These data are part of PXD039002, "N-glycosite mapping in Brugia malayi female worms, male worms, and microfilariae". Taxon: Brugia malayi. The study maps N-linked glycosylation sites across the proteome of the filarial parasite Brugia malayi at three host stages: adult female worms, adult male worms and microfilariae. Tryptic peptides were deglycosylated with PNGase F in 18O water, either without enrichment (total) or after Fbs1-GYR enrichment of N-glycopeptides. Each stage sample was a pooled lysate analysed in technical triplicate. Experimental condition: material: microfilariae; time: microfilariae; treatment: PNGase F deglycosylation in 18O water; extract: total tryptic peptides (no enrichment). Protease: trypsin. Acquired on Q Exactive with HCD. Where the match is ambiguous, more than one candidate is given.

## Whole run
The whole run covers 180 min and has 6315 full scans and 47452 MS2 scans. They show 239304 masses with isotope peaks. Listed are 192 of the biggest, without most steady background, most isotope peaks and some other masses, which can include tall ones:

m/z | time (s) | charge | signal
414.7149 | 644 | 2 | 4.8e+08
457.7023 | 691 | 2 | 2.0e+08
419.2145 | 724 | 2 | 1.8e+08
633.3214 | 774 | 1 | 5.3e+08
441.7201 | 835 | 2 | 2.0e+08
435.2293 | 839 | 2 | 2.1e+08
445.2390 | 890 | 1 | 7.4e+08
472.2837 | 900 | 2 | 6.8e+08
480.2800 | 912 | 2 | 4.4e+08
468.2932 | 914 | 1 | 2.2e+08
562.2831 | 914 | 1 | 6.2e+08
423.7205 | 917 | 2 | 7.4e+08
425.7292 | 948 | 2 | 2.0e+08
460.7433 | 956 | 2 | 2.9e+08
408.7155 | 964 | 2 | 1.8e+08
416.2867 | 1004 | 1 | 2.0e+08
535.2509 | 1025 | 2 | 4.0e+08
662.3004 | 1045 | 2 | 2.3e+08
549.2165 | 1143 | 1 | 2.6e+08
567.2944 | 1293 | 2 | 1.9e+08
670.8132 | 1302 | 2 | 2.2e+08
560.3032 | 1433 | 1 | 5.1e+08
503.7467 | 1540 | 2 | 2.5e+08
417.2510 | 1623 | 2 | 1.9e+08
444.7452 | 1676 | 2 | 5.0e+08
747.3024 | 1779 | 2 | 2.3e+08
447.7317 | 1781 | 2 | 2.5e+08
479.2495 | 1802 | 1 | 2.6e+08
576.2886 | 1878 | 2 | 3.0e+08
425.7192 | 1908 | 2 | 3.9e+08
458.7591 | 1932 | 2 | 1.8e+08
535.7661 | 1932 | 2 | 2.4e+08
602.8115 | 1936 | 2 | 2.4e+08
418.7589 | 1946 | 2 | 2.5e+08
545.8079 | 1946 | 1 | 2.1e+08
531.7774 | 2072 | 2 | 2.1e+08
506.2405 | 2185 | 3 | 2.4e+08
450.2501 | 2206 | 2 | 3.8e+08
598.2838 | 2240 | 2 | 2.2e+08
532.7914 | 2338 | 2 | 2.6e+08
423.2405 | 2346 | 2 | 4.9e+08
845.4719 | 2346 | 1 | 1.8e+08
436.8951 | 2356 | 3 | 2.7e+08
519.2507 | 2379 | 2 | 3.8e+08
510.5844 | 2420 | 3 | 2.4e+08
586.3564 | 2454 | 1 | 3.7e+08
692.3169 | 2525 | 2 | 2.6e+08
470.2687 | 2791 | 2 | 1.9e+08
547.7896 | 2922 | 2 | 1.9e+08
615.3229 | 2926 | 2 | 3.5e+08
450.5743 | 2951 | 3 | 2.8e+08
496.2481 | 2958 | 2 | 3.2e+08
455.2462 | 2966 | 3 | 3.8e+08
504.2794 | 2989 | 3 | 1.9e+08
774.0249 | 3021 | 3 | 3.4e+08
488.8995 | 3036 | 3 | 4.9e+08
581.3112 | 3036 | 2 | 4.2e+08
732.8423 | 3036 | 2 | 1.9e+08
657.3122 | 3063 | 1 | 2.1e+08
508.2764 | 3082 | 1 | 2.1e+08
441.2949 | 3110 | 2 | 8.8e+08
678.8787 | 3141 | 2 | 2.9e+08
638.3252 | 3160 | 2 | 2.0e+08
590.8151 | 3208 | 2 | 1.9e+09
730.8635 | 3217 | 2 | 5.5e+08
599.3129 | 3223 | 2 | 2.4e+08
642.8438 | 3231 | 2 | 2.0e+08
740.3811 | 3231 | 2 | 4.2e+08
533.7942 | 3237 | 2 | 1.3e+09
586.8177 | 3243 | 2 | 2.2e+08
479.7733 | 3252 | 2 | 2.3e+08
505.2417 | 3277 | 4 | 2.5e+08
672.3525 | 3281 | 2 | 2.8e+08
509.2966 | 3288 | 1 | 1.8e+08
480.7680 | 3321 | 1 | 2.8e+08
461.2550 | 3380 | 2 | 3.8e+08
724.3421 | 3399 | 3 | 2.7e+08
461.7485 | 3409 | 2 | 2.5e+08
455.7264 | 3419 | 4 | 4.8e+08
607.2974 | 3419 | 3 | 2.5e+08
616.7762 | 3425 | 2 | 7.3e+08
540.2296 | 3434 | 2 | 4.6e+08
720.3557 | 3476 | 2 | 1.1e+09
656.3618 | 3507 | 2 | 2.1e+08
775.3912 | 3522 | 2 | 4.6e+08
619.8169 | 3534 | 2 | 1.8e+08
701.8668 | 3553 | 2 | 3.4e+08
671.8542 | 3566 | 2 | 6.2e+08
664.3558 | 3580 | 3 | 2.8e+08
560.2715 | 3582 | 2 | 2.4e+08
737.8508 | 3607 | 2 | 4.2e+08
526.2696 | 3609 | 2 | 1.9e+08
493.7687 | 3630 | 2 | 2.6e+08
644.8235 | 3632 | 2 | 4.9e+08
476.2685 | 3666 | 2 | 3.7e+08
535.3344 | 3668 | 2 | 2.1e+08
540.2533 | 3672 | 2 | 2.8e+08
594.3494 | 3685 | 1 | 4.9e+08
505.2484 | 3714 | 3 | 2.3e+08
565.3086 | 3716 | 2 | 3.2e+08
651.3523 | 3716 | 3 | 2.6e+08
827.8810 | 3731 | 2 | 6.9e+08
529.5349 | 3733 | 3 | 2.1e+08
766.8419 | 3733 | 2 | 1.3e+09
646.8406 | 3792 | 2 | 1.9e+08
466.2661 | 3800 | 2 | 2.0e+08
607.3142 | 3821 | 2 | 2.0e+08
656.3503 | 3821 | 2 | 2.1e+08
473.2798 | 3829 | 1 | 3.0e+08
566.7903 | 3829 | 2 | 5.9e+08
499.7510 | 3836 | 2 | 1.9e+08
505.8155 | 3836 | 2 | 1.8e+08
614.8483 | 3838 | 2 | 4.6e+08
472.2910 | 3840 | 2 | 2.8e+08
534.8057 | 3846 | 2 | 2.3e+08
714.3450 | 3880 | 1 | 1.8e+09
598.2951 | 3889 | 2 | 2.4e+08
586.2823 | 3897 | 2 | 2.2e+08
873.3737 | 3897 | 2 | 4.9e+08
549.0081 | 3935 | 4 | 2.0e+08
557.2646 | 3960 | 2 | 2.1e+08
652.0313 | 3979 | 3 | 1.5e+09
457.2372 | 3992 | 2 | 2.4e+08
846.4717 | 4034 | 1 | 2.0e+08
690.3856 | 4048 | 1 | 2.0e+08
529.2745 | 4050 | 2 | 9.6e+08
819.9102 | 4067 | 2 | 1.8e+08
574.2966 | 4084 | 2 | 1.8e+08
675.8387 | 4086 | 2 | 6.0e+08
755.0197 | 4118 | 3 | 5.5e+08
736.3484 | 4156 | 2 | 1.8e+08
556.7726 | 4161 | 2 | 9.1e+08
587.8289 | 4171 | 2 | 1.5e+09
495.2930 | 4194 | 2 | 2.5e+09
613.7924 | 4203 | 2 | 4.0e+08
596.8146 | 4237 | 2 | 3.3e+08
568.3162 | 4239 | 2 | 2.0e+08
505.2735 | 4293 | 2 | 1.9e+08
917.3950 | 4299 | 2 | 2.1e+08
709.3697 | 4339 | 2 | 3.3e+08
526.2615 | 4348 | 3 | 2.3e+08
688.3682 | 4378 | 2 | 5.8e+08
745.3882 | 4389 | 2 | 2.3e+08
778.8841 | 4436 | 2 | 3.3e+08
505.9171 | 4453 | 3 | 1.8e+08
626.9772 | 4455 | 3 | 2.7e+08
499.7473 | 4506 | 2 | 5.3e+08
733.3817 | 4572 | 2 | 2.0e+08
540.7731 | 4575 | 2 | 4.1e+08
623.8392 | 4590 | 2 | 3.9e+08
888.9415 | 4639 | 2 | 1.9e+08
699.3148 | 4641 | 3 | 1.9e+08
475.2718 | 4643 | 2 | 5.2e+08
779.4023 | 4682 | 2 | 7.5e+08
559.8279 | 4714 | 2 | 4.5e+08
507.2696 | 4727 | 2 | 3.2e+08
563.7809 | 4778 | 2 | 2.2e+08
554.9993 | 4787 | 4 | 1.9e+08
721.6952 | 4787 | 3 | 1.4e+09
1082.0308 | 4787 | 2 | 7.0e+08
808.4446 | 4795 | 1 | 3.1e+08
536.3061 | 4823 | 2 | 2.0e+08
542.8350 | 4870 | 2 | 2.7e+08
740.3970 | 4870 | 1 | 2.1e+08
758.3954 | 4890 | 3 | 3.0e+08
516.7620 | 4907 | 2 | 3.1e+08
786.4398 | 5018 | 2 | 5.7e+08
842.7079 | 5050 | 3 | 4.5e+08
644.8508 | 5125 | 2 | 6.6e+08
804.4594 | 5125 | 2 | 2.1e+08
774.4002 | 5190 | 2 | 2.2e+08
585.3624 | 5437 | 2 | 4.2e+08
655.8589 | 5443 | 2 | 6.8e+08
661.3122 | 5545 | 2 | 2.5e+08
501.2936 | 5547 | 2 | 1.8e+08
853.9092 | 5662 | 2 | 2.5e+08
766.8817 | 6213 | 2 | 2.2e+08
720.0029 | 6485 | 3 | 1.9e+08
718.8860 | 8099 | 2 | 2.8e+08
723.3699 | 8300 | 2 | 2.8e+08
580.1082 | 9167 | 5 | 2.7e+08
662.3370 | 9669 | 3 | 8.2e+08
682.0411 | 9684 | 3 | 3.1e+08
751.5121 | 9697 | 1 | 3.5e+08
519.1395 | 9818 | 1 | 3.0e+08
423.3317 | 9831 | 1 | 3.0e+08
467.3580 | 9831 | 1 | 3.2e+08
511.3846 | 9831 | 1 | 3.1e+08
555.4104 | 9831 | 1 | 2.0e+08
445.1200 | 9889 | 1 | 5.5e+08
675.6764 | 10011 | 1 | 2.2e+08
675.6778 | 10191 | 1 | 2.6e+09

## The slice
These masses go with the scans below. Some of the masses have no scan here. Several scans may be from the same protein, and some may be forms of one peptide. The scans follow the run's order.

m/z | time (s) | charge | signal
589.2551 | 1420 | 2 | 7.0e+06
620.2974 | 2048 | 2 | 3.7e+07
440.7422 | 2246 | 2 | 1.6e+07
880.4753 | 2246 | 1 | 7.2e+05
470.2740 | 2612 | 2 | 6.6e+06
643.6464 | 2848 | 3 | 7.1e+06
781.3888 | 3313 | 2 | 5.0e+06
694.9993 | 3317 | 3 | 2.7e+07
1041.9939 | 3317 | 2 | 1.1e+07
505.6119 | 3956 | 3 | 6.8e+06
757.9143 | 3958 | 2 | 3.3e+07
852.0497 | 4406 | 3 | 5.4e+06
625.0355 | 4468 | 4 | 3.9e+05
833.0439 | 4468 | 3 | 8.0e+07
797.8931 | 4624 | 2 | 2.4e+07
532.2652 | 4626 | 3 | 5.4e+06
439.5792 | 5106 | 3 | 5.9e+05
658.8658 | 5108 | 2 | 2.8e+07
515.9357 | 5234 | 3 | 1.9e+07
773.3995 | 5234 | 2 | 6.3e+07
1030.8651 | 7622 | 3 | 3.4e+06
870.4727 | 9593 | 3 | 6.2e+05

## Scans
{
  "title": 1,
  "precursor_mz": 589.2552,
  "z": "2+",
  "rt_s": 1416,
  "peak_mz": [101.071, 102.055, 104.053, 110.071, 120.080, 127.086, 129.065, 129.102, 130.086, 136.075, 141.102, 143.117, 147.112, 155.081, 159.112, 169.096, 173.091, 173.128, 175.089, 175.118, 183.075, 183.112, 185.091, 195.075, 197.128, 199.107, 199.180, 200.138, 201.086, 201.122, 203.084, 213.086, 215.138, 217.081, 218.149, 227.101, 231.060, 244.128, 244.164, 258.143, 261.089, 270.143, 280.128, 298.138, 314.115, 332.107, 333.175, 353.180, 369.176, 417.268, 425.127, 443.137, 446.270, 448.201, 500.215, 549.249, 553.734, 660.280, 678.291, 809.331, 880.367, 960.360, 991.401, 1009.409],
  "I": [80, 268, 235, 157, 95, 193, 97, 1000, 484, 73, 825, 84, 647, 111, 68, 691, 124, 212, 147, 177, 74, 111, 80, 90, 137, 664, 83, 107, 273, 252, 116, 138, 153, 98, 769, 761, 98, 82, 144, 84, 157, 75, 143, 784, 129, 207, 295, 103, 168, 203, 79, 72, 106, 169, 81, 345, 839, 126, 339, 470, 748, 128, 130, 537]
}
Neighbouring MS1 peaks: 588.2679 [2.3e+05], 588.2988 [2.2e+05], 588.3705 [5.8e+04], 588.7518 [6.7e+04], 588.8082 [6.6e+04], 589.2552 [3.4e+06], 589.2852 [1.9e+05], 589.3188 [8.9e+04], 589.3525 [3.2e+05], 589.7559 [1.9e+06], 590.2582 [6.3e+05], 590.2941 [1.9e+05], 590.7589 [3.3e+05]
Proposed peptides:
  APEAMETDDAK (prob. 99%)
Source protein: BMA-HSP-110 (bma-hsp-110, A0A0K0IYH1)
Interpreted peaks: 102.055 immonium E | 104.053 immonium M | 129.102 y1-H2O+ | 130.086 y1-NH3+ | 141.102 a2+ | 147.112 y1+ | 169.096 b2+ | 173.091 int EA-CO | 175.089 int AM-CO | 183.075 int EA-H2O | 199.107 int PE-CO | 200.138 y2-H2O+ | 201.086 int EA | 201.122 y2-NH3+ | 203.084 int AM | 217.081 int TD | 218.149 y2+ | 227.101 int PE | 231.060 int DD | 261.089 int ME | 270.143 a3+ | 280.128 b3-H2O+ | 298.138 b3+ | 332.107 int TDD | 333.175 y3+ | 369.176 b4+ | 448.201 y4+ | 500.215 b5+ | 549.249 y5+ | 553.734 y10++ | 660.280 y6-H2O+ | 678.291 y6+ | 809.331 y7+ | 880.367 y8+ | 960.360 b9+ | 991.401 y9-H2O+ | 1009.409 y9+

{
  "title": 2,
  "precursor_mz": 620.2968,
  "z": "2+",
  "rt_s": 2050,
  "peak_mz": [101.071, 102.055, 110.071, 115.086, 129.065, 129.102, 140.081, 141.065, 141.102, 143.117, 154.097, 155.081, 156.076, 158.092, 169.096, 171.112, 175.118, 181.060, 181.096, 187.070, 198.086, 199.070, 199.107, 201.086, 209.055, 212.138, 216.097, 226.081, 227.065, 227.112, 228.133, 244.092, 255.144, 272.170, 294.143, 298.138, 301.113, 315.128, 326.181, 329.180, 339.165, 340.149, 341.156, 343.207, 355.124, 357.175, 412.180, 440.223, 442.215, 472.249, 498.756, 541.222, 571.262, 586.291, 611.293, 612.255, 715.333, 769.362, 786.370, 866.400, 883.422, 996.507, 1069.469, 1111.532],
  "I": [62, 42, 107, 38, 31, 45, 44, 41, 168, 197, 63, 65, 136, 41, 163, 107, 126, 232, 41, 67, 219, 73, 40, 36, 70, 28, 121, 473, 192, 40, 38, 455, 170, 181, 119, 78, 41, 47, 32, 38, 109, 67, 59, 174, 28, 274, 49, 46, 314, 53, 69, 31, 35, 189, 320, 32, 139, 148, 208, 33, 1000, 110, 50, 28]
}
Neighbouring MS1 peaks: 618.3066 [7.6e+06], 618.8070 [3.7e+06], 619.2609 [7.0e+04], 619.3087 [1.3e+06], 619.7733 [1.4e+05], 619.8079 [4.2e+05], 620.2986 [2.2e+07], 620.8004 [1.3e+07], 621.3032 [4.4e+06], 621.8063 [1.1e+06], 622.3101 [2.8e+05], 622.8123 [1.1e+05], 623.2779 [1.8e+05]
Proposed peptides:
  QDLPAENEAPR (prob. 90%)
Source protein: BMA-HSP-110 (bma-hsp-110, A0A0K0IYH1)
Interpreted peaks: 101.071 a1+ | 102.055 immonium E | 141.102 int PA-CO | 158.092 y1-NH3+ | 169.096 int PA | 175.118 y1+ | 201.086 int AE | 216.097 a2+ | 226.081 b2-H2O+ | 227.065 b2-NH3+ | 244.092 b2+ | 255.144 y2-NH3+ | 272.170 y2+ | 298.138 int PAE | 315.128 int AEN | 326.181 y3-NH3+ | 329.180 a3+ | 339.165 b3-H2O+ | 340.149 b3-NH3+ | 343.207 y3+ | 357.175 b3+ | 412.180 int PAEN | 442.215 y8++ | 472.249 y4+ | 498.756 y9++ | 541.222 int PAENE | 586.291 y5+ | 611.293 precursor-H2O++ | 612.255 int PAENEA | 715.333 y6+ | 786.370 y7+ | 866.400 y8-NH3+ | 883.422 y8+ | 996.507 y9+ | 1111.532 y10+

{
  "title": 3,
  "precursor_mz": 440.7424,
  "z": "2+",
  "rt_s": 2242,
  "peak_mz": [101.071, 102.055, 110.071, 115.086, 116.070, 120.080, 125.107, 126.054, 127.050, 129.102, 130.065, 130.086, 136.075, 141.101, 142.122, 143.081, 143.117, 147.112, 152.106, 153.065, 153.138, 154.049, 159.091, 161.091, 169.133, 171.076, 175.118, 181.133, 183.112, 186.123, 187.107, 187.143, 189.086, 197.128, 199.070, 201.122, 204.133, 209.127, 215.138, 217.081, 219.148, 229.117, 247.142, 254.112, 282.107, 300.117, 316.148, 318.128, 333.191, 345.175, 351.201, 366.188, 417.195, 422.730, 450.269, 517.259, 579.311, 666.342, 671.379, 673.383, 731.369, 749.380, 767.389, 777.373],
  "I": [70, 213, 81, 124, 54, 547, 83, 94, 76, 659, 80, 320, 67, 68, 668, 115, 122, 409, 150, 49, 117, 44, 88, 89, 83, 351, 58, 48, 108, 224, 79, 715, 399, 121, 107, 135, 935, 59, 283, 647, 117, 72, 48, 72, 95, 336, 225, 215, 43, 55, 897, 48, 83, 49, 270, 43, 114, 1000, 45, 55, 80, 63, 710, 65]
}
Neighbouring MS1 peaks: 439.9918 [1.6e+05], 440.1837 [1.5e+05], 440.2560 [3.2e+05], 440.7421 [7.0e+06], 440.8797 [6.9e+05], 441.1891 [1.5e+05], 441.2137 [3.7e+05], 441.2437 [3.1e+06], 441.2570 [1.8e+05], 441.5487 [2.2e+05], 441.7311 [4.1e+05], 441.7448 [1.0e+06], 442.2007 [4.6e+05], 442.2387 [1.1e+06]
Proposed peptides:
  ITSEVFGK (prob. 99%)
Source protein: BMA-HSP-110 (bma-hsp-110, A0A0K0IYH1)
Interpreted peaks: 102.055 immonium E | 120.080 immonium F | 129.102 y1-H2O+ | 130.086 y1-NH3+ | 147.112 y1+ | 161.091 int TS-CO | 171.076 int TS-H2O | 186.123 y2-H2O+ | 187.107 y2-NH3+ | 187.143 a2+ | 189.086 int TS | 197.128 b2-H2O+ | 199.070 int SE-H2O | 201.122 int EV-CO | 204.133 y2+ | 215.138 b2+ | 217.081 int SE | 219.148 int VF-CO | 229.117 int EV | 247.142 int VF | 300.117 int TSE-H2O | 316.148 int SEV | 318.128 int TSE | 333.191 y3-H2O+ | 351.201 y3+ | 417.195 int TSEV | 450.269 y4+ | 579.311 y5+ | 666.342 y6+ | 749.380 y7-H2O+ | 767.389 y7+

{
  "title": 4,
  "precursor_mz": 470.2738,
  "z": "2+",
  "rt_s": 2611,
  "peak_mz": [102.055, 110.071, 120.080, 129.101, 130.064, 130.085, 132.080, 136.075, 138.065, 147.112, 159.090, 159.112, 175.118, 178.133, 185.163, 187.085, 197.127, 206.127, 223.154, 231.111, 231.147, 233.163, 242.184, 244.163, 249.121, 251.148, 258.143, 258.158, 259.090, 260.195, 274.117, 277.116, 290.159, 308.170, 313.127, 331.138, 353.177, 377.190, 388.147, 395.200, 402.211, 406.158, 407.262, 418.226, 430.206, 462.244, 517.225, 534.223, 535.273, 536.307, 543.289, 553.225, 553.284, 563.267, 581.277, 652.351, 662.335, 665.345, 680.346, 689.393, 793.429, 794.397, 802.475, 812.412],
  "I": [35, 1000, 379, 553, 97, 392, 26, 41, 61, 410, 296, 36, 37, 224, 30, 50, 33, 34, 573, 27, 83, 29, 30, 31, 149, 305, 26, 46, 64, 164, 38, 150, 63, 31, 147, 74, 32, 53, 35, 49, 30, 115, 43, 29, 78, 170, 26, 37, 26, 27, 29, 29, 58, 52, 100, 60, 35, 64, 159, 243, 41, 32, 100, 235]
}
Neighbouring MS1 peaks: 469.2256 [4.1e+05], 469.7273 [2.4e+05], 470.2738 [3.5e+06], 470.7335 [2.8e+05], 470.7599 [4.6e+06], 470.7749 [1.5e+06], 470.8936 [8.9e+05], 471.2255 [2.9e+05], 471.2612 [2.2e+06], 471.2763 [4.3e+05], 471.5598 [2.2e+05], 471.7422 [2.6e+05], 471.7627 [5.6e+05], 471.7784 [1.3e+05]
Proposed peptides:
  HIGSWVIK (prob. 99%)
Source protein: BMA-HSP-110 (bma-hsp-110, A0A0K0IYH1)
Interpreted peaks: 110.071 immonium H | 129.101 y1-H2O+ | 130.085 y1-NH3+ | 147.112 y1+ | 159.090 immonium W | 223.154 a2+ | 242.184 y2-H2O+ | 251.148 b2+ | 258.143 int IGS | 260.195 y2+ | 274.117 int SW | 290.159 b3-H2O+ | 308.170 b3+ | 313.127 int GSW-H2O | 331.138 int GSW | 377.190 b4-H2O+ | 395.200 b4+ | 430.206 int GSWV | 553.284 a5+ | 563.267 b5-H2O+ | 581.277 b5+ | 652.351 a6+ | 662.335 b6-H2O+ | 680.346 b6+ | 689.393 y6+ | 793.429 b7+ | 802.475 y7+
Probably co-isolated: KFEEFLK/2 at m/z 470.76, with 407.262 y3+ | 536.307 y4+ | 665.345 y5+ | 794.397 b6+ | 812.412 y6+

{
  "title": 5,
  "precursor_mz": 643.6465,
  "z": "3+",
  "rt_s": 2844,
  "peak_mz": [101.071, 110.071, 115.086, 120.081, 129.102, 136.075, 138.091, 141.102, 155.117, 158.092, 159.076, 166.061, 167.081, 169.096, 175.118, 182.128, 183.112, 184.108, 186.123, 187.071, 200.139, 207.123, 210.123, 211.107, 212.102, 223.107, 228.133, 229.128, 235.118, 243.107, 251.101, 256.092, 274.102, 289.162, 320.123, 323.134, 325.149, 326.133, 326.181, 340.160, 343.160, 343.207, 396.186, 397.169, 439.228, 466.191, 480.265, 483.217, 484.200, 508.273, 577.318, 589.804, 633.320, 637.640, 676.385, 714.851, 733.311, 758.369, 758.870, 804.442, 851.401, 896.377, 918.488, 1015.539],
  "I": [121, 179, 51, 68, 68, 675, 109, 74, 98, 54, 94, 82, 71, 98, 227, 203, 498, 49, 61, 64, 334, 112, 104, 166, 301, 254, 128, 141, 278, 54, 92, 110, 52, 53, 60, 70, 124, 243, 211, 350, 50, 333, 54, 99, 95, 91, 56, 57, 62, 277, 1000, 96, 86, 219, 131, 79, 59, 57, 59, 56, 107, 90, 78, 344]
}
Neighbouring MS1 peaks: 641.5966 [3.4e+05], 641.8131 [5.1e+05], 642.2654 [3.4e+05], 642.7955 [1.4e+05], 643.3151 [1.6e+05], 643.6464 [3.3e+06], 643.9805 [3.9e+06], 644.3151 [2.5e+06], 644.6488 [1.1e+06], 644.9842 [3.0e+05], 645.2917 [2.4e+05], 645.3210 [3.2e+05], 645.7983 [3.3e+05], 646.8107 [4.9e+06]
Proposed peptides:
  QVDASYSYPNQVPHPAR (prob. 99%)
Source protein: BMA-HSP-110 (bma-hsp-110, A0A0K0IYH1)
Interpreted peaks: 101.071 a1+ | 110.071 immonium H | 136.075 immonium Y | 141.102 int PA-CO | 158.092 y1-NH3+ | 159.076 int AS | 169.096 int PA | 175.118 y1+ | 184.108 int PN-CO | 187.071 int DA | 200.139 a2+ | 207.123 int PH-CO | 210.123 b2-H2O+ | 211.107 b2-NH3+ | 212.102 int PN | 223.107 int SY-CO | 228.133 b2+ | 229.128 y2-NH3+ | 235.118 int PH | 243.107 int NQ | 251.101 int SY | 256.092 int DAS-H2O | 274.102 int DAS | 289.162 y5++ | 325.149 b3-H2O+ | 326.133 b3-NH3+ | 326.181 y3-NH3+ | 340.160 int PNQ | 343.160 b3+ | 343.207 y3+ | 396.186 b4-H2O+ | 397.169 b4-NH3+ | 439.228 int PNQV | 480.265 y4+ | 483.217 b5-H2O+ | 484.200 b5-NH3+ | 508.273 y9++ | 577.318 y5+ | 589.804 y10++ | 633.320 y11++ | 637.640 precursor-H2O+++ | 676.385 y6+ | 714.851 y12++ | 733.311 b7-H2O+ | 758.369 y13++ | 758.870 y13++ isotope | 804.442 y7+ | 851.401 y15++ | 896.377 b8-H2O+ | 918.488 y8+ | 1015.539 y9+

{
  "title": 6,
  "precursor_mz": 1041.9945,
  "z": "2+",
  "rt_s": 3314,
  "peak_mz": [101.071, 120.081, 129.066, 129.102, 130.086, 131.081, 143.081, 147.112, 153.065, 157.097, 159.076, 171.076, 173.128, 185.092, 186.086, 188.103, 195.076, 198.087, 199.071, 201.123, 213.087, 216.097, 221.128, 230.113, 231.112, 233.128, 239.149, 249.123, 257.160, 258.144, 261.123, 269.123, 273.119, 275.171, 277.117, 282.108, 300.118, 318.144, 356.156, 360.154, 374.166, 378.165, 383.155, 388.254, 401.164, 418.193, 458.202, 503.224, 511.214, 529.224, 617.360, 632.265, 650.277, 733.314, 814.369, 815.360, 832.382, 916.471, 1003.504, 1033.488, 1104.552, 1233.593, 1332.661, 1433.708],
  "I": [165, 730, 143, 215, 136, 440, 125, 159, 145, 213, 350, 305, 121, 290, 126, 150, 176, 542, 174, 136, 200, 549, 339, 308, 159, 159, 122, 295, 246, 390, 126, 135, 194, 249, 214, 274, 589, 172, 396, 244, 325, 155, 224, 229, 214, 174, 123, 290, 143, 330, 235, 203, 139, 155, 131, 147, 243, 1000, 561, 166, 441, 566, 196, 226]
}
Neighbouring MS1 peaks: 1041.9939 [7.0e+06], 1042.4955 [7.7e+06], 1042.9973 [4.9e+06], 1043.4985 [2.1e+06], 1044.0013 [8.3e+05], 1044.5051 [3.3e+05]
Proposed peptides:
  SANTFETVETSPSDTQIQK (prob. 99%)
Source protein: BMA-HSP-110 (bma-hsp-110, A0A0K0IYH1)
Interpreted peaks: 101.071 immonium Q | 120.081 immonium F | 129.102 y1-H2O+ | 130.086 y1-NH3+ | 131.081 a2+ | 147.112 y1+ | 157.097 int SP-CO | 159.076 b2+ | 173.128 int TV-CO | 185.092 int SP | 186.086 int AN | 188.103 int NT-CO | 198.087 int NT-H2O | 201.123 int TV | 216.097 int NT | 221.128 int TF-CO | 230.113 int TQ | 231.112 int TF-H2O | 249.123 int TF | 257.160 y2-H2O+ | 258.144 y2-NH3+ | 273.119 b3+ | 275.171 y2+ | 277.117 int FE | 282.108 int PSD-H2O | 300.118 int PSD | 356.156 b4-H2O+ | 360.154 int TFE-H2O | 374.166 b4+ | 378.165 int TFE | 388.254 y3+ | 401.164 int PSDT | 503.224 b5-H2O+ | 529.224 int PSDTQ | 617.360 y5+ | 632.265 b6-H2O+ | 650.277 b6+ | 733.314 b7-H2O+ | 832.382 b8-H2O+ | 916.471 y8+ | 1003.504 y9+ | 1033.488 precursor-NH3++ | 1104.552 y10+ | 1233.593 y11+ | 1332.661 y12+ | 1433.708 y13+

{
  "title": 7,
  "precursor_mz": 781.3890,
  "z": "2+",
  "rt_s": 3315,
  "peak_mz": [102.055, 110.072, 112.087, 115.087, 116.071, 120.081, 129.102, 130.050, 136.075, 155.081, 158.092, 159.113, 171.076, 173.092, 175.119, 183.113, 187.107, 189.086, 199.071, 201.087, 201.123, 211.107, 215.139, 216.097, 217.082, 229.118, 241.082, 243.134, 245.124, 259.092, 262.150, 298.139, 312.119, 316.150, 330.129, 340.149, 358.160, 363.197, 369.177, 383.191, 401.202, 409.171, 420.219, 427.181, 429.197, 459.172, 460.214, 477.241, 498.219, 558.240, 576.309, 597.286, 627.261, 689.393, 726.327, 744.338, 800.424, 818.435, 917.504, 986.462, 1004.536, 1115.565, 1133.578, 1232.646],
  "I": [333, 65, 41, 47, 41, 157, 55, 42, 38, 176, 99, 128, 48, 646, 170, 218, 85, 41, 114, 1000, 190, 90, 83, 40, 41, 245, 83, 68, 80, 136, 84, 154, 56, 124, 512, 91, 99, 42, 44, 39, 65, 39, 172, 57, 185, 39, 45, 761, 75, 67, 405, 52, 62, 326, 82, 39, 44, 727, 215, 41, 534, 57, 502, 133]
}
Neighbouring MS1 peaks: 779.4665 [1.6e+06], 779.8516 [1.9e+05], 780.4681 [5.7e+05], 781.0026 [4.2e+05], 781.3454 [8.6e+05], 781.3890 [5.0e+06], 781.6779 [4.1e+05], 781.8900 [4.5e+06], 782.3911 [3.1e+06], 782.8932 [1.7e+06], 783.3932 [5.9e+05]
Proposed peptides:
  AEEVESVELVGGTSR (prob. 99%)
Source protein: BMA-HSP-110 (bma-hsp-110, A0A0K0IYH1)
Interpreted peaks: 102.055 immonium E | 112.087 immonium R-NH3 | 158.092 y1-NH3+ | 159.113 int SV-CO | 171.076 int TS-H2O | 173.092 a2+ | 175.119 y1+ | 187.107 int SV | 189.086 int TS | 199.071 int ES-H2O | 201.087 b2+ | 201.123 int EV-CO | 211.107 int EV-H2O | 215.139 int EL-CO | 216.097 int GGT | 217.082 int ES | 229.118 int EV | 241.082 int EE-H2O | 243.134 int EL | 245.124 y2-NH3+ | 259.092 int EE | 262.150 y2+ | 298.139 int VES-H2O | 312.119 b3-H2O+ | 316.150 int VES | 330.129 b3+ | 340.149 int EEV-H2O | 358.160 int EEV | 363.197 y3+ | 401.202 a4+ | 420.219 y4+ | 429.197 b4+ | 460.214 y5-NH3+ | 477.241 y5+ | 558.240 b5+ | 576.309 y6+ | 627.261 b6-H2O+ | 689.393 y7+ | 726.327 b7-H2O+ | 744.338 b7+ | 800.424 y8-H2O+ | 818.435 y8+ | 917.504 y9+ | 986.462 b9+ | 1004.536 y10+ | 1115.565 y11-H2O+ | 1133.578 y11+ | 1232.646 y12+

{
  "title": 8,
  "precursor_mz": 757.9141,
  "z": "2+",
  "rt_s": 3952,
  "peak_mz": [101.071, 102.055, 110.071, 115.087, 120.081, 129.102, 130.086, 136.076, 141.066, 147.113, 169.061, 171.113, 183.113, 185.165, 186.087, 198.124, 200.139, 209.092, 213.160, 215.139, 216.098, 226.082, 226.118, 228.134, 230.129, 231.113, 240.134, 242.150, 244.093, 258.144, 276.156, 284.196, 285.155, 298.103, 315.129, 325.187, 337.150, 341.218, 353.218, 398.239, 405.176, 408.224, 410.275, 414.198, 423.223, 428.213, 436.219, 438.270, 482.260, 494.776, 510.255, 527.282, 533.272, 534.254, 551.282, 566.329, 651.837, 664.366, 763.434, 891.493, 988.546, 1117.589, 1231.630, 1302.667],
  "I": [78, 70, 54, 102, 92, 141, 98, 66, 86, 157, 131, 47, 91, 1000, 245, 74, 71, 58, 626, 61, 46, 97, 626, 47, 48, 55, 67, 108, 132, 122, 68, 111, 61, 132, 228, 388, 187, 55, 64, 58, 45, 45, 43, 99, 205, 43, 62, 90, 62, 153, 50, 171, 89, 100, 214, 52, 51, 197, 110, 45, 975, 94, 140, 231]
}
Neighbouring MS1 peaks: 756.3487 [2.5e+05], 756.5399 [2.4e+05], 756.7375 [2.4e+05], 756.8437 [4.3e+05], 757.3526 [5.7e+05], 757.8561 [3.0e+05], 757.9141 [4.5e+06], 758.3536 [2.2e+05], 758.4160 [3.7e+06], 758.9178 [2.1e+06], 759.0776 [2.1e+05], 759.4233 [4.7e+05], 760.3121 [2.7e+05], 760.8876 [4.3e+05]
Proposed peptides:
  IVANEPQVIQFEK (prob. 99%)
Source protein: BMA-HSP-110 (bma-hsp-110, A0A0K0IYH1)
Interpreted peaks: 101.071 immonium Q | 102.055 immonium E | 120.081 immonium F | 129.102 y1-H2O+ | 130.086 y1-NH3+ | 147.113 y1+ | 171.113 int VA | 185.165 a2+ | 186.087 int AN | 198.124 int PQ-CO | 200.139 int QV-CO | 213.160 b2+ | 216.098 int NE-CO | 226.082 int NE-H2O | 226.118 int PQ | 228.134 int QV | 242.150 int IQ | 244.093 int NE | 258.144 y2-H2O+ | 276.156 y2+ | 284.196 b3+ | 285.155 int VAN | 315.129 int ANE | 325.187 int PQV | 341.218 int QVI | 398.239 b4+ | 405.176 int QFE | 414.198 int VANE | 423.223 y3+ | 438.270 int PQVI | 494.776 y8++ | 510.255 b5-NH3+ | 527.282 b5+ | 533.272 y4-H2O+ | 534.254 y4-NH3+ | 551.282 y4+ | 566.329 int PQVIQ | 651.837 y11++ | 664.366 y5+ | 763.434 y6+ | 891.493 y7+ | 988.546 y8+ | 1117.589 y9+ | 1231.630 y10+ | 1302.667 y11+

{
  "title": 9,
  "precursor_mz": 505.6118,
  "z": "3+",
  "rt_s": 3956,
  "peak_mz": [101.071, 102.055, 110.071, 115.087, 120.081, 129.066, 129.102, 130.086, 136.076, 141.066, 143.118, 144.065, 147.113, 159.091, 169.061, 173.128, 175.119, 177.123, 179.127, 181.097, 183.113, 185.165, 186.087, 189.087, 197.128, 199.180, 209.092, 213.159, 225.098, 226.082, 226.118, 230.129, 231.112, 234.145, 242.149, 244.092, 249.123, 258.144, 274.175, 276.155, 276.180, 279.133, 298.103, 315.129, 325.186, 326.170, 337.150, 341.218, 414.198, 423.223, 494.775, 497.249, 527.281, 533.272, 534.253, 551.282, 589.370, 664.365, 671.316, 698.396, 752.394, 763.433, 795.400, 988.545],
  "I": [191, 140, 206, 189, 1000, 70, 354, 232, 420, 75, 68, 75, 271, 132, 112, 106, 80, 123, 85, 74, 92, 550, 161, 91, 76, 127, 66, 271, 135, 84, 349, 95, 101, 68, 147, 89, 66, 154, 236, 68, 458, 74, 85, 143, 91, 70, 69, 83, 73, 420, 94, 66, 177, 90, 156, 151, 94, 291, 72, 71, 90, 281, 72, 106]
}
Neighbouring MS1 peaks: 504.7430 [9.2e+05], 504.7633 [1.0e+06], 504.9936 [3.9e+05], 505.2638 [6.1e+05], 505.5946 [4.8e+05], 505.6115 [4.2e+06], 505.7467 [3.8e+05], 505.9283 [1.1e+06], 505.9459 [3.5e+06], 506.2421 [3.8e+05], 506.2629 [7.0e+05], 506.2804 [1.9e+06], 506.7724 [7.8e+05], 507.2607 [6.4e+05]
The same neutral mass as scan 8, in a different charge state and at about the same time. Shared peaks include scan 8's y1+, y2+, y3+, y4+, y5+, y6+, y8+ and y8++.
Proposed peptides:
  IVANEPQVIQFEK (prob. 99%)
Source protein: BMA-HSP-110 (bma-hsp-110, A0A0K0IYH1)
Interpreted peaks: 101.071 immonium Q | 102.055 immonium E | 120.081 immonium F | 129.102 y1-H2O+ | 130.086 y1-NH3+ | 147.113 y1+ | 185.165 a2+ | 186.087 int AN | 213.159 b2+ | 226.082 int NE-H2O | 226.118 int PQ | 242.149 int IQ | 244.092 int NE | 258.144 y2-H2O+ | 276.155 y2+ | 315.129 int ANE | 325.186 int PQV | 341.218 int QVI | 414.198 int VANE | 423.223 y3+ | 494.775 y8++ | 527.281 b5+ | 533.272 y4-H2O+ | 534.253 y4-NH3+ | 551.282 y4+ | 664.365 y5+ | 752.394 b7+ | 763.433 y6+ | 988.545 y8+

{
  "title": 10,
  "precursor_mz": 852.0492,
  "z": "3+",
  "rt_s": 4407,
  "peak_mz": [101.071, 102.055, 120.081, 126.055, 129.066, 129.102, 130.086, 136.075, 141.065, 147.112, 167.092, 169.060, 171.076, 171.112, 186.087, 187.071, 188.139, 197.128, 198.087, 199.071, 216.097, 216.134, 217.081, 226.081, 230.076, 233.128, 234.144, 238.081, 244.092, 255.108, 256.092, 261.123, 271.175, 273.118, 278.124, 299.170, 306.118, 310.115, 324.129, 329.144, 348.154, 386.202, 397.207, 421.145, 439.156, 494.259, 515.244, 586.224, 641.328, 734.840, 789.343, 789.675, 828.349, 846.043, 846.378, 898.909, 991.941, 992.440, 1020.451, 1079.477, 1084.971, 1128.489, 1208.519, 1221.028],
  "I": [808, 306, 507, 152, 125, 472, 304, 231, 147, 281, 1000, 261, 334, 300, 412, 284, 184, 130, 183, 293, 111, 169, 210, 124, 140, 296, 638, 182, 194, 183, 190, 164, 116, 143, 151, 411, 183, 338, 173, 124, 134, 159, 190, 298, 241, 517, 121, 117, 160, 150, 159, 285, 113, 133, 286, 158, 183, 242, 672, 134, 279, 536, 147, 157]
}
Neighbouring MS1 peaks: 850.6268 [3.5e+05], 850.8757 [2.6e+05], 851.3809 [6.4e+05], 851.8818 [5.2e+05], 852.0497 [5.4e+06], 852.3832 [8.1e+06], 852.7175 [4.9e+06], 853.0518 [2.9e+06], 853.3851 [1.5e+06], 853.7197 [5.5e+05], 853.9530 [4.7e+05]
Proposed peptides:
  IGQSEGGENDVFIEH(+57.02)DEFPYSK (prob. 65%)
  IGQSEGGENDVFIEHDE(+57.02)FPYSK (prob. 5%)
  none of these (prob. 30%)
Source protein: BMA-HSP-110 (bma-hsp-110, A0A0K0IYH1), if the peptide is right
Interpreted peaks, assuming the first: 101.071 immonium Q | 102.055 immonium E | 120.081 immonium F | 129.102 y1-H2O+ | 130.086 y1-NH3+ | 136.075 immonium Y | 147.112 y1+ | 169.060 int EG-H2O | 171.112 b2+ | 186.087 int GQ | 187.071 int EG | 198.087 int QS-H2O | 199.071 int SE-H2O | 216.097 int QS | 216.134 y2-H2O+ | 217.081 int SE | 226.081 int EN-H2O | 230.076 int ND | 233.128 int PY-CO | 234.144 y2+ | 244.092 int EN | 255.108 int GQS-H2O | 261.123 int PY | 271.175 a3+ | 273.118 int GQS | 299.170 b3+ | 306.118 int EH(+57.02)-H2O | 310.115 int H(+57.02)D | 324.129 int EH(+57.02) | 329.144 int NDV | 348.154 int PYS | 386.202 b4+ | 397.207 y3+ | 421.145 int EH(+57.02)D-H2O | 439.156 int EH(+57.02)D | 494.259 y4+ | 515.244 b5+ | 586.224 int H(+57.02)DEF | 641.328 y5+ | 734.840 y11++ | 846.043 precursor-H2O+++ | 846.378 precursor-NH3+++ | 898.909 y14++ | 991.941 y16++ | 992.440 y16++ isotope | 1020.451 y17++ | 1079.477 y8+ | 1084.971 y18++ | 1128.489 y19++ | 1208.519 y9+ | 1221.028 y21++

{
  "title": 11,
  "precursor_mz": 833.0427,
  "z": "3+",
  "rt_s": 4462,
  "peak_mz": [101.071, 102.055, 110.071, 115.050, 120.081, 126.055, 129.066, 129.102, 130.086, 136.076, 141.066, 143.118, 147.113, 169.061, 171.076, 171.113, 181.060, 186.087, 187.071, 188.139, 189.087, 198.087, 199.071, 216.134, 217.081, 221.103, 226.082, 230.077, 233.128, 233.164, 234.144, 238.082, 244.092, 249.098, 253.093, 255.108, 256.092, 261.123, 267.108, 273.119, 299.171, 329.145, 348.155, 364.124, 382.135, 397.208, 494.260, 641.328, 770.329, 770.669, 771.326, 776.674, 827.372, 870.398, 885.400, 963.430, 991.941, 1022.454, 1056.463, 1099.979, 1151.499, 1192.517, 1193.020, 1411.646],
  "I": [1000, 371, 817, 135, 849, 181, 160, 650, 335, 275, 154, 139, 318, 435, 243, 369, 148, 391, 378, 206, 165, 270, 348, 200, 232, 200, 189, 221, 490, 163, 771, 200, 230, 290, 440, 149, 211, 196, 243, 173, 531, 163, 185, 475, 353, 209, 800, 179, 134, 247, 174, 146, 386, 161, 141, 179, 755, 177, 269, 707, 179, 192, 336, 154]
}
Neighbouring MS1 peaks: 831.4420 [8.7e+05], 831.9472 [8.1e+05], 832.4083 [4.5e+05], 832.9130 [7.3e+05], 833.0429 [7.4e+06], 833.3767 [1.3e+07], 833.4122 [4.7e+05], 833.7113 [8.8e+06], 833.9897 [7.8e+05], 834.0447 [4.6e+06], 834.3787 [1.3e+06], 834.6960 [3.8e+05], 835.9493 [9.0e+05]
Proposed peptides:
  IGQSEGGENDVFIEHDEFPYSK (prob. 99%)
Source protein: BMA-HSP-110 (bma-hsp-110, A0A0K0IYH1)
Interpreted peaks: 101.071 immonium Q | 102.055 immonium E | 110.071 immonium H | 115.050 int GG | 120.081 immonium F | 129.102 y1-H2O+ | 130.086 y1-NH3+ | 136.076 immonium Y | 143.118 a2+ | 147.113 y1+ | 169.061 int EG-H2O | 171.113 b2+ | 186.087 int GQ | 187.071 int EG | 189.087 int SE-CO | 199.071 int SE-H2O | 216.134 y2-H2O+ | 217.081 int SE | 226.082 int EN-H2O | 230.077 int ND | 233.128 int PY-CO | 234.144 y2+ | 244.092 int EN | 249.098 int EH-H2O | 253.093 int HD | 255.108 int GQS-H2O | 261.123 int PY | 267.108 int EH | 273.119 int GQS | 299.171 b3+ | 329.145 int NDV | 348.155 int PYS | 364.124 int EHD-H2O | 382.135 int EHD | 397.208 y3+ | 494.260 y4+ | 641.328 y5+ | 827.372 precursor-NH3+++ | 870.398 y14++ | 885.400 y7+ | 963.430 y16++ | 991.941 y17++ | 1022.454 y8+ | 1056.463 y18++ | 1099.979 y19++ | 1151.499 y9+ | 1192.517 y21++ | 1193.020 y21++ isotope | 1411.646 y11+

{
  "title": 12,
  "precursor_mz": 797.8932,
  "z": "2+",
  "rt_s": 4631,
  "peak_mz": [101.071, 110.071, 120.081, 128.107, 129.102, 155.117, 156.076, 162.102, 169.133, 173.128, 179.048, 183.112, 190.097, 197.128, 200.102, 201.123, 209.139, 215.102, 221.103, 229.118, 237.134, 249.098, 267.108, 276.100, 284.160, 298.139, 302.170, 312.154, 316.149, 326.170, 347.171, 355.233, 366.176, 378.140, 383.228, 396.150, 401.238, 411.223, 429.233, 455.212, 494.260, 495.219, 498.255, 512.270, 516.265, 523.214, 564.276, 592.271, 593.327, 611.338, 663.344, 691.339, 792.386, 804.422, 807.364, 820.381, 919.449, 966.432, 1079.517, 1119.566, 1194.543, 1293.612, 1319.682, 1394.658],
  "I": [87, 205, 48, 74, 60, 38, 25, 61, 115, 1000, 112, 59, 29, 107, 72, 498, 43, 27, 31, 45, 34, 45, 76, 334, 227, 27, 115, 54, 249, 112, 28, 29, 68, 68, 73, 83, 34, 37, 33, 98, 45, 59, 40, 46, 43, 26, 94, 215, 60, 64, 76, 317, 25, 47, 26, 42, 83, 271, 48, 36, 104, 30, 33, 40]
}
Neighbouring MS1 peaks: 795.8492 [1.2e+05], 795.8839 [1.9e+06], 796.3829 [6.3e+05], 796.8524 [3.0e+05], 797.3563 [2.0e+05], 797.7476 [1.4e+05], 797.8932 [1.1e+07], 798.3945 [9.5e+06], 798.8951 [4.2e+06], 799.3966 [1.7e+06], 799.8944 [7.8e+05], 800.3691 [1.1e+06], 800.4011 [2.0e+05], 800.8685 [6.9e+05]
Proposed peptides:
  TVTVDLPVEEHVPC(+57.02) (prob. 99%)
Source protein: BMA-HSP-110 (bma-hsp-110, A0A0K0IYH1)
Interpreted peaks: 110.071 immonium H | 169.133 int PV-CO | 173.128 a2+ | 179.048 y1+ | 183.112 b2-H2O+ | 197.128 int PV | 201.123 b2+ | 209.139 int HV-CO | 215.102 int VD | 229.118 int DL | 237.134 int HV | 249.098 int EH-H2O | 267.108 int EH | 276.100 y2+ | 284.160 b3-H2O+ | 298.139 int TVD-H2O | 302.170 b3+ | 316.149 int TVD | 326.170 int DLP | 366.176 int EHV | 378.140 int EEH-H2O | 383.228 b4-H2O+ | 396.150 int EEH | 401.238 b4+ | 429.233 int TVDL | 455.212 int PVEE | 495.219 int VEEH | 498.255 b5-H2O+ | 516.265 b5+ | 592.271 int PVEEH | 611.338 b6-H2O+ | 691.339 int PVEEHV | 966.432 y8+ | 1079.517 y9+ | 1194.543 y10+ | 1293.612 y11+ | 1319.682 b12+ | 1394.658 y12+

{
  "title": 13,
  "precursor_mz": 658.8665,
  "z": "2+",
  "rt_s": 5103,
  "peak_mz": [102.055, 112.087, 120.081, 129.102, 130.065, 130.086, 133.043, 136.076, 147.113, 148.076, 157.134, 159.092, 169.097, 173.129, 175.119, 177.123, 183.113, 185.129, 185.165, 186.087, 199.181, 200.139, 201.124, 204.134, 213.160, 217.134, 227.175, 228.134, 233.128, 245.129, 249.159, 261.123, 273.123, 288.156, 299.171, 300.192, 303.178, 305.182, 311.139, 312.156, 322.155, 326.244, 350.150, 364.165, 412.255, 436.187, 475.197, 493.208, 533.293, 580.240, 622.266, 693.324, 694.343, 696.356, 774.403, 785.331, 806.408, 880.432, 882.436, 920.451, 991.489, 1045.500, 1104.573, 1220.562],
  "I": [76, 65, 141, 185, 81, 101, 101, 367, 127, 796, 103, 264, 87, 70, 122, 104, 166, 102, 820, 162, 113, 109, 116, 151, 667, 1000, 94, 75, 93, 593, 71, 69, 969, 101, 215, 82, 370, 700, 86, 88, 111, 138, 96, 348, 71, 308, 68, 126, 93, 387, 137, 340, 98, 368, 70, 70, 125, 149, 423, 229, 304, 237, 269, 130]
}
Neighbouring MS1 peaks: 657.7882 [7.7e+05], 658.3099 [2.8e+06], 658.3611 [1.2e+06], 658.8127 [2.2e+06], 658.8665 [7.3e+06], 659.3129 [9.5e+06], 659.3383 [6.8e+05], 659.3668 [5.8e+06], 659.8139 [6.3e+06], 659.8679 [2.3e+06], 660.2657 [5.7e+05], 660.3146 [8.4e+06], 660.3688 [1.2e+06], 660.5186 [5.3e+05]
Proposed peptides:
  VLLANLLSEC(+57.02)GK (prob. 99%)
Source protein: BMA-HSP-110 (bma-hsp-110, A0A0K0IYH1)
Interpreted peaks: 102.055 immonium E | 129.102 y1-H2O+ | 130.086 y1-NH3+ | 133.043 immonium C(cam) | 147.113 y1+ | 185.165 a2+ | 204.134 y2+ | 213.160 b2+ | 299.171 int LAN | 326.244 b3+ | 364.165 y3+ | 412.255 int LLAN | 475.197 y4-H2O+ | 493.208 y4+ | 580.240 y5+ | 693.324 y6+ | 806.408 y7+ | 920.451 y8+ | 991.489 y9+ | 1104.573 y10+

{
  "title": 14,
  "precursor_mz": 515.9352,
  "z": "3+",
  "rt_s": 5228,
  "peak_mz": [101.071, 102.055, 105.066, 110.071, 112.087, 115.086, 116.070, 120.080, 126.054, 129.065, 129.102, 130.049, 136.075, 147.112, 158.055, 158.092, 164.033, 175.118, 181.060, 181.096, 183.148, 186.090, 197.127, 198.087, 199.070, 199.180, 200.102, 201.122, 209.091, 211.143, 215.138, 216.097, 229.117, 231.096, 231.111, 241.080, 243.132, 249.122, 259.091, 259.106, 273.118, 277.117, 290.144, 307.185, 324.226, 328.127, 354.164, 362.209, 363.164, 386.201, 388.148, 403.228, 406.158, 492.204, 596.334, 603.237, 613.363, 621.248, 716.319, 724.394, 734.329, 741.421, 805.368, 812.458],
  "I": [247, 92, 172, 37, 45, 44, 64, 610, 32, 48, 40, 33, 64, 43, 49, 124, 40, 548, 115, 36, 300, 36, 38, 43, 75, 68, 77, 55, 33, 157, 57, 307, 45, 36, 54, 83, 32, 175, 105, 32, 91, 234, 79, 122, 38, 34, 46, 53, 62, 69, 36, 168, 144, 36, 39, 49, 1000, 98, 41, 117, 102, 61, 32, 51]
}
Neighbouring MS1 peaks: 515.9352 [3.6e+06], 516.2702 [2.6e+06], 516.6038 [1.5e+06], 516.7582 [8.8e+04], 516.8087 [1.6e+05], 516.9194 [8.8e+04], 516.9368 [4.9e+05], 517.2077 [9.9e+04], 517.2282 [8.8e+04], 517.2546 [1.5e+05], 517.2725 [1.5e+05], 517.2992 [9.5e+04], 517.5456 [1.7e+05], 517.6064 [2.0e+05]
Proposed peptides:
  SQFEELAQPLLDR (prob. 99%)
Source protein: BMA-HSP-110 (bma-hsp-110, A0A0K0IYH1)
Interpreted peaks: 101.071 immonium Q | 102.055 immonium E | 112.087 immonium R-NH3 | 120.080 immonium F | 158.092 y1-NH3+ | 175.118 y1+ | 183.148 int PL-CO | 198.087 b2-H2O+ | 199.070 b2-NH3+ | 200.102 int AQ | 201.122 int LD-CO | 211.143 int PL | 215.138 int EL-CO | 216.097 b2+ | 229.117 int LD | 231.096 int EE-CO | 241.080 int EE-H2O | 243.132 int EL | 249.122 int FE-CO | 259.091 int EE | 259.106 int FE-H2O | 273.118 y2-NH3+ | 277.117 int FE | 290.144 y2+ | 307.185 y5++ | 324.226 int PLL | 362.209 y6-H2O++ | 363.164 b3+ | 386.201 y3-NH3+ | 388.148 int FEE-H2O | 403.228 y3+ | 406.158 int FEE | 492.204 b4+ | 596.334 y5-NH3+ | 603.237 b5-H2O+ | 613.363 y5+ | 621.248 b5+ | 716.319 b6-H2O+ | 724.394 y6-NH3+ | 734.329 b6+ | 741.421 y6+ | 805.368 b7+ | 812.458 y7+

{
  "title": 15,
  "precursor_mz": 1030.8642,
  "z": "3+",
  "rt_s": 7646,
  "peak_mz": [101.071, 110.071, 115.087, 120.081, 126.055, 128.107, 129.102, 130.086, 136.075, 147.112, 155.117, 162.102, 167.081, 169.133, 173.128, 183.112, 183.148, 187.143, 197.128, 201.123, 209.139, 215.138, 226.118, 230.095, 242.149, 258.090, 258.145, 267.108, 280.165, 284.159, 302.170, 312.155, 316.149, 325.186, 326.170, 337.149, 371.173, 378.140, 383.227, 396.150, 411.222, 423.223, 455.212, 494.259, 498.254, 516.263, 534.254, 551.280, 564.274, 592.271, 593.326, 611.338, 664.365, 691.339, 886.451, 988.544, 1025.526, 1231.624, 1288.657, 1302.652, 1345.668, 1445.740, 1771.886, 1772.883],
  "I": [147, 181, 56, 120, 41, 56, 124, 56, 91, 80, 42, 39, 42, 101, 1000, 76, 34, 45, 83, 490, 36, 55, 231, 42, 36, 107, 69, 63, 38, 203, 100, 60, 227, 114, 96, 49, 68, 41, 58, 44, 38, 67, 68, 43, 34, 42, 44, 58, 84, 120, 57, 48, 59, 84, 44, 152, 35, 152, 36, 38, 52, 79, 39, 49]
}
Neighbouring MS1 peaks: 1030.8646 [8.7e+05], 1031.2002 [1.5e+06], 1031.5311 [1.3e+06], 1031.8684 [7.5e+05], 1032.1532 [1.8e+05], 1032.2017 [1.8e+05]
Against scan 12, the neutral mass is about 1495.80 Da heavier. The peaks in common include scan 12's b2+, b3+ and b5+. Moved by the same mass: that scan's y2+ to 1771.886 (y15+ here).
Proposed peptides:
  TVTVDLPVEEHVPC(+57.02)IVANEPQVIQFEK (prob. 90%)
Source protein: BMA-HSP-110 (bma-hsp-110, A0A0K0IYH1)
Interpreted peaks: 101.071 immonium Q | 110.071 immonium H | 120.081 immonium F | 129.102 y1-H2O+ | 130.086 y1-NH3+ | 147.112 y1+ | 169.133 int PV-CO | 173.128 a2+ | 183.112 b2-H2O+ | 197.128 int PV | 201.123 b2+ | 226.118 int PQ | 230.095 int PC(+57.02)-CO | 242.149 int IQ | 258.090 int PC(+57.02) | 258.145 y2-H2O+ | 267.108 int EH | 284.159 b3-H2O+ | 302.170 b3+ | 316.149 int TVD | 325.186 int PQV | 326.170 int DLP | 371.173 int PC(+57.02)I | 378.140 int EEH-H2O | 383.227 b4-H2O+ | 396.150 int EEH | 423.223 y3+ | 455.212 int PVEE | 498.254 b5-H2O+ | 516.263 b5+ | 534.254 y4-NH3+ | 551.280 y4+ | 592.271 int PVEEH | 611.338 b6-H2O+ | 664.365 y5+ | 691.339 int PVEEHV | 886.451 y15++ | 988.544 y8+ | 1231.624 y10+ | 1302.652 y11+ | 1345.668 y23++ | 1445.740 y25++ | 1771.886 y15+ | 1772.883 y15+ isotope

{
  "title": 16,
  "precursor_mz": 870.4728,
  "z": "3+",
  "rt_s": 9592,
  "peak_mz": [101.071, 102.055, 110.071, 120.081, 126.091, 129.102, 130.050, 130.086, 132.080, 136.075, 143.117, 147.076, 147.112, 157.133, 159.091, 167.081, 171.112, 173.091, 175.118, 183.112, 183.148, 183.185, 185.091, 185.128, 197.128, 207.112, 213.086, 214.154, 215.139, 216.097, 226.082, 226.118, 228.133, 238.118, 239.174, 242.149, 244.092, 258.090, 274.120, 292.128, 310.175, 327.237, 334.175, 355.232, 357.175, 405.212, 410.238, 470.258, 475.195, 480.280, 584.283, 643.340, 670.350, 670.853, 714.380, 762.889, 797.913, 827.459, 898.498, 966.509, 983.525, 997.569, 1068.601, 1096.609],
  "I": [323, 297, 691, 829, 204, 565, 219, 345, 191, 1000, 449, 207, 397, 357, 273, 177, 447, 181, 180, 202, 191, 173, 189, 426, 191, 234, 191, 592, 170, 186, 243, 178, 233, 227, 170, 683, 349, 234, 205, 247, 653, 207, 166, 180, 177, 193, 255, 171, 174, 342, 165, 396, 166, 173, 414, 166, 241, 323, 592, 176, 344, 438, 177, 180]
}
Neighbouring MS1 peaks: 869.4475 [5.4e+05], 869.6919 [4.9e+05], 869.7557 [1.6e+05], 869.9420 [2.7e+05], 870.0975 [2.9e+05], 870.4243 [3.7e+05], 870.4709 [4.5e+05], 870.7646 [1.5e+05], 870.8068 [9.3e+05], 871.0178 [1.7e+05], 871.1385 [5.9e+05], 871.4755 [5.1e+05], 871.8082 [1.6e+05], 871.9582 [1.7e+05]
Proposed peptides:
  IAGLNC(+57.02)LQILNETTAVALAYGIYK (prob. 99%)
Source protein: BMA-HSP-110 (bma-hsp-110, A0A0K0IYH1)
Interpreted peaks: 101.071 immonium Q | 102.055 immonium E | 129.102 y1-H2O+ | 130.086 y1-NH3+ | 136.075 immonium Y | 143.117 int GL-CO | 147.076 y2-NH3++ | 147.112 y1+ | 157.133 a2+ | 171.112 int GL | 173.091 int TA | 185.128 b2+ | 214.154 a3+ | 216.097 int NE-CO | 226.082 int NE-H2O | 228.133 int LN | 242.149 b3+ | 244.092 int NE | 274.120 int C(+57.02)L | 292.128 int AYG | 310.175 y2+ | 327.237 a4+ | 334.175 int YGI | 355.232 b4+ | 357.175 int LNE | 405.212 int LAYG | 470.258 int ILNE | 480.280 y4+ | 643.340 y5+ | 714.380 y6+ | 827.459 y7+ | 898.498 y8+ | 966.509 b9-NH3+ | 983.525 b9+ | 997.569 y9+ | 1068.601 y10+ | 1096.609 b10+

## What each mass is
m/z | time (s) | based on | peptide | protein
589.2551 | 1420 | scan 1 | APEAMETDDAK | bma-hsp-110
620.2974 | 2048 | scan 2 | QDLPAENEAPR | bma-hsp-110
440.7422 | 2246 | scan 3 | ITSEVFGK | bma-hsp-110
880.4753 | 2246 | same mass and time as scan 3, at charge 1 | ITSEVFGK | bma-hsp-110
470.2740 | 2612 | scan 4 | HIGSWVIK | bma-hsp-110
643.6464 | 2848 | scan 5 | QVDASYSYPNQVPHPAR | bma-hsp-110
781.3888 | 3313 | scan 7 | AEEVESVELVGGTSR | bma-hsp-110
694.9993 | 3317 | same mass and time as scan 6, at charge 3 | SANTFETVETSPSDTQIQK | bma-hsp-110
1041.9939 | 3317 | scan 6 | SANTFETVETSPSDTQIQK | bma-hsp-110
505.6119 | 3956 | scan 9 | IVANEPQVIQFEK | bma-hsp-110
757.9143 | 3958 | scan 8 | IVANEPQVIQFEK | bma-hsp-110
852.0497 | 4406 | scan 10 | IGQSEGGENDVFIEH(+57.02)DEFPYSK (uncertain) | bma-hsp-110, if the peptide is right
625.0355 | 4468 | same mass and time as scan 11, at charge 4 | IGQSEGGENDVFIEHDEFPYSK | bma-hsp-110
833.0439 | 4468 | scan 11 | IGQSEGGENDVFIEHDEFPYSK | bma-hsp-110
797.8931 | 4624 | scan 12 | TVTVDLPVEEHVPC(+57.02) | bma-hsp-110
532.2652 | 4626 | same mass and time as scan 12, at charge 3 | TVTVDLPVEEHVPC(+57.02) | bma-hsp-110
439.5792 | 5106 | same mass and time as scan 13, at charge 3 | VLLANLLSEC(+57.02)GK | bma-hsp-110
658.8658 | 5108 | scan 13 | VLLANLLSEC(+57.02)GK | bma-hsp-110
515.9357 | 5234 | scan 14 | SQFEELAQPLLDR | bma-hsp-110
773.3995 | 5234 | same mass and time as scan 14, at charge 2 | SQFEELAQPLLDR | bma-hsp-110
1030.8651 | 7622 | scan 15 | TVTVDLPVEEHVPC(+57.02)IVANEPQVIQFEK | bma-hsp-110
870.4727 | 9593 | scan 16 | IAGLNC(+57.02)LQILNETTAVALAYGIYK | bma-hsp-110

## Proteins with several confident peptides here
- Scans 1, 2, 3, 4, 5, 6, 7, 8, 9, 11, 12, 13, 14, 15 and 16: 14 peptides of BMA-HSP-110 (bma-hsp-110, A0A0K0IYH1). These scans cover residues 164-198, 306-318, 321-332, 334-348, 355-362, 411-432, 443-467, 496-525 and 561-587 of its 817 residues. Scan 10 may belong here too.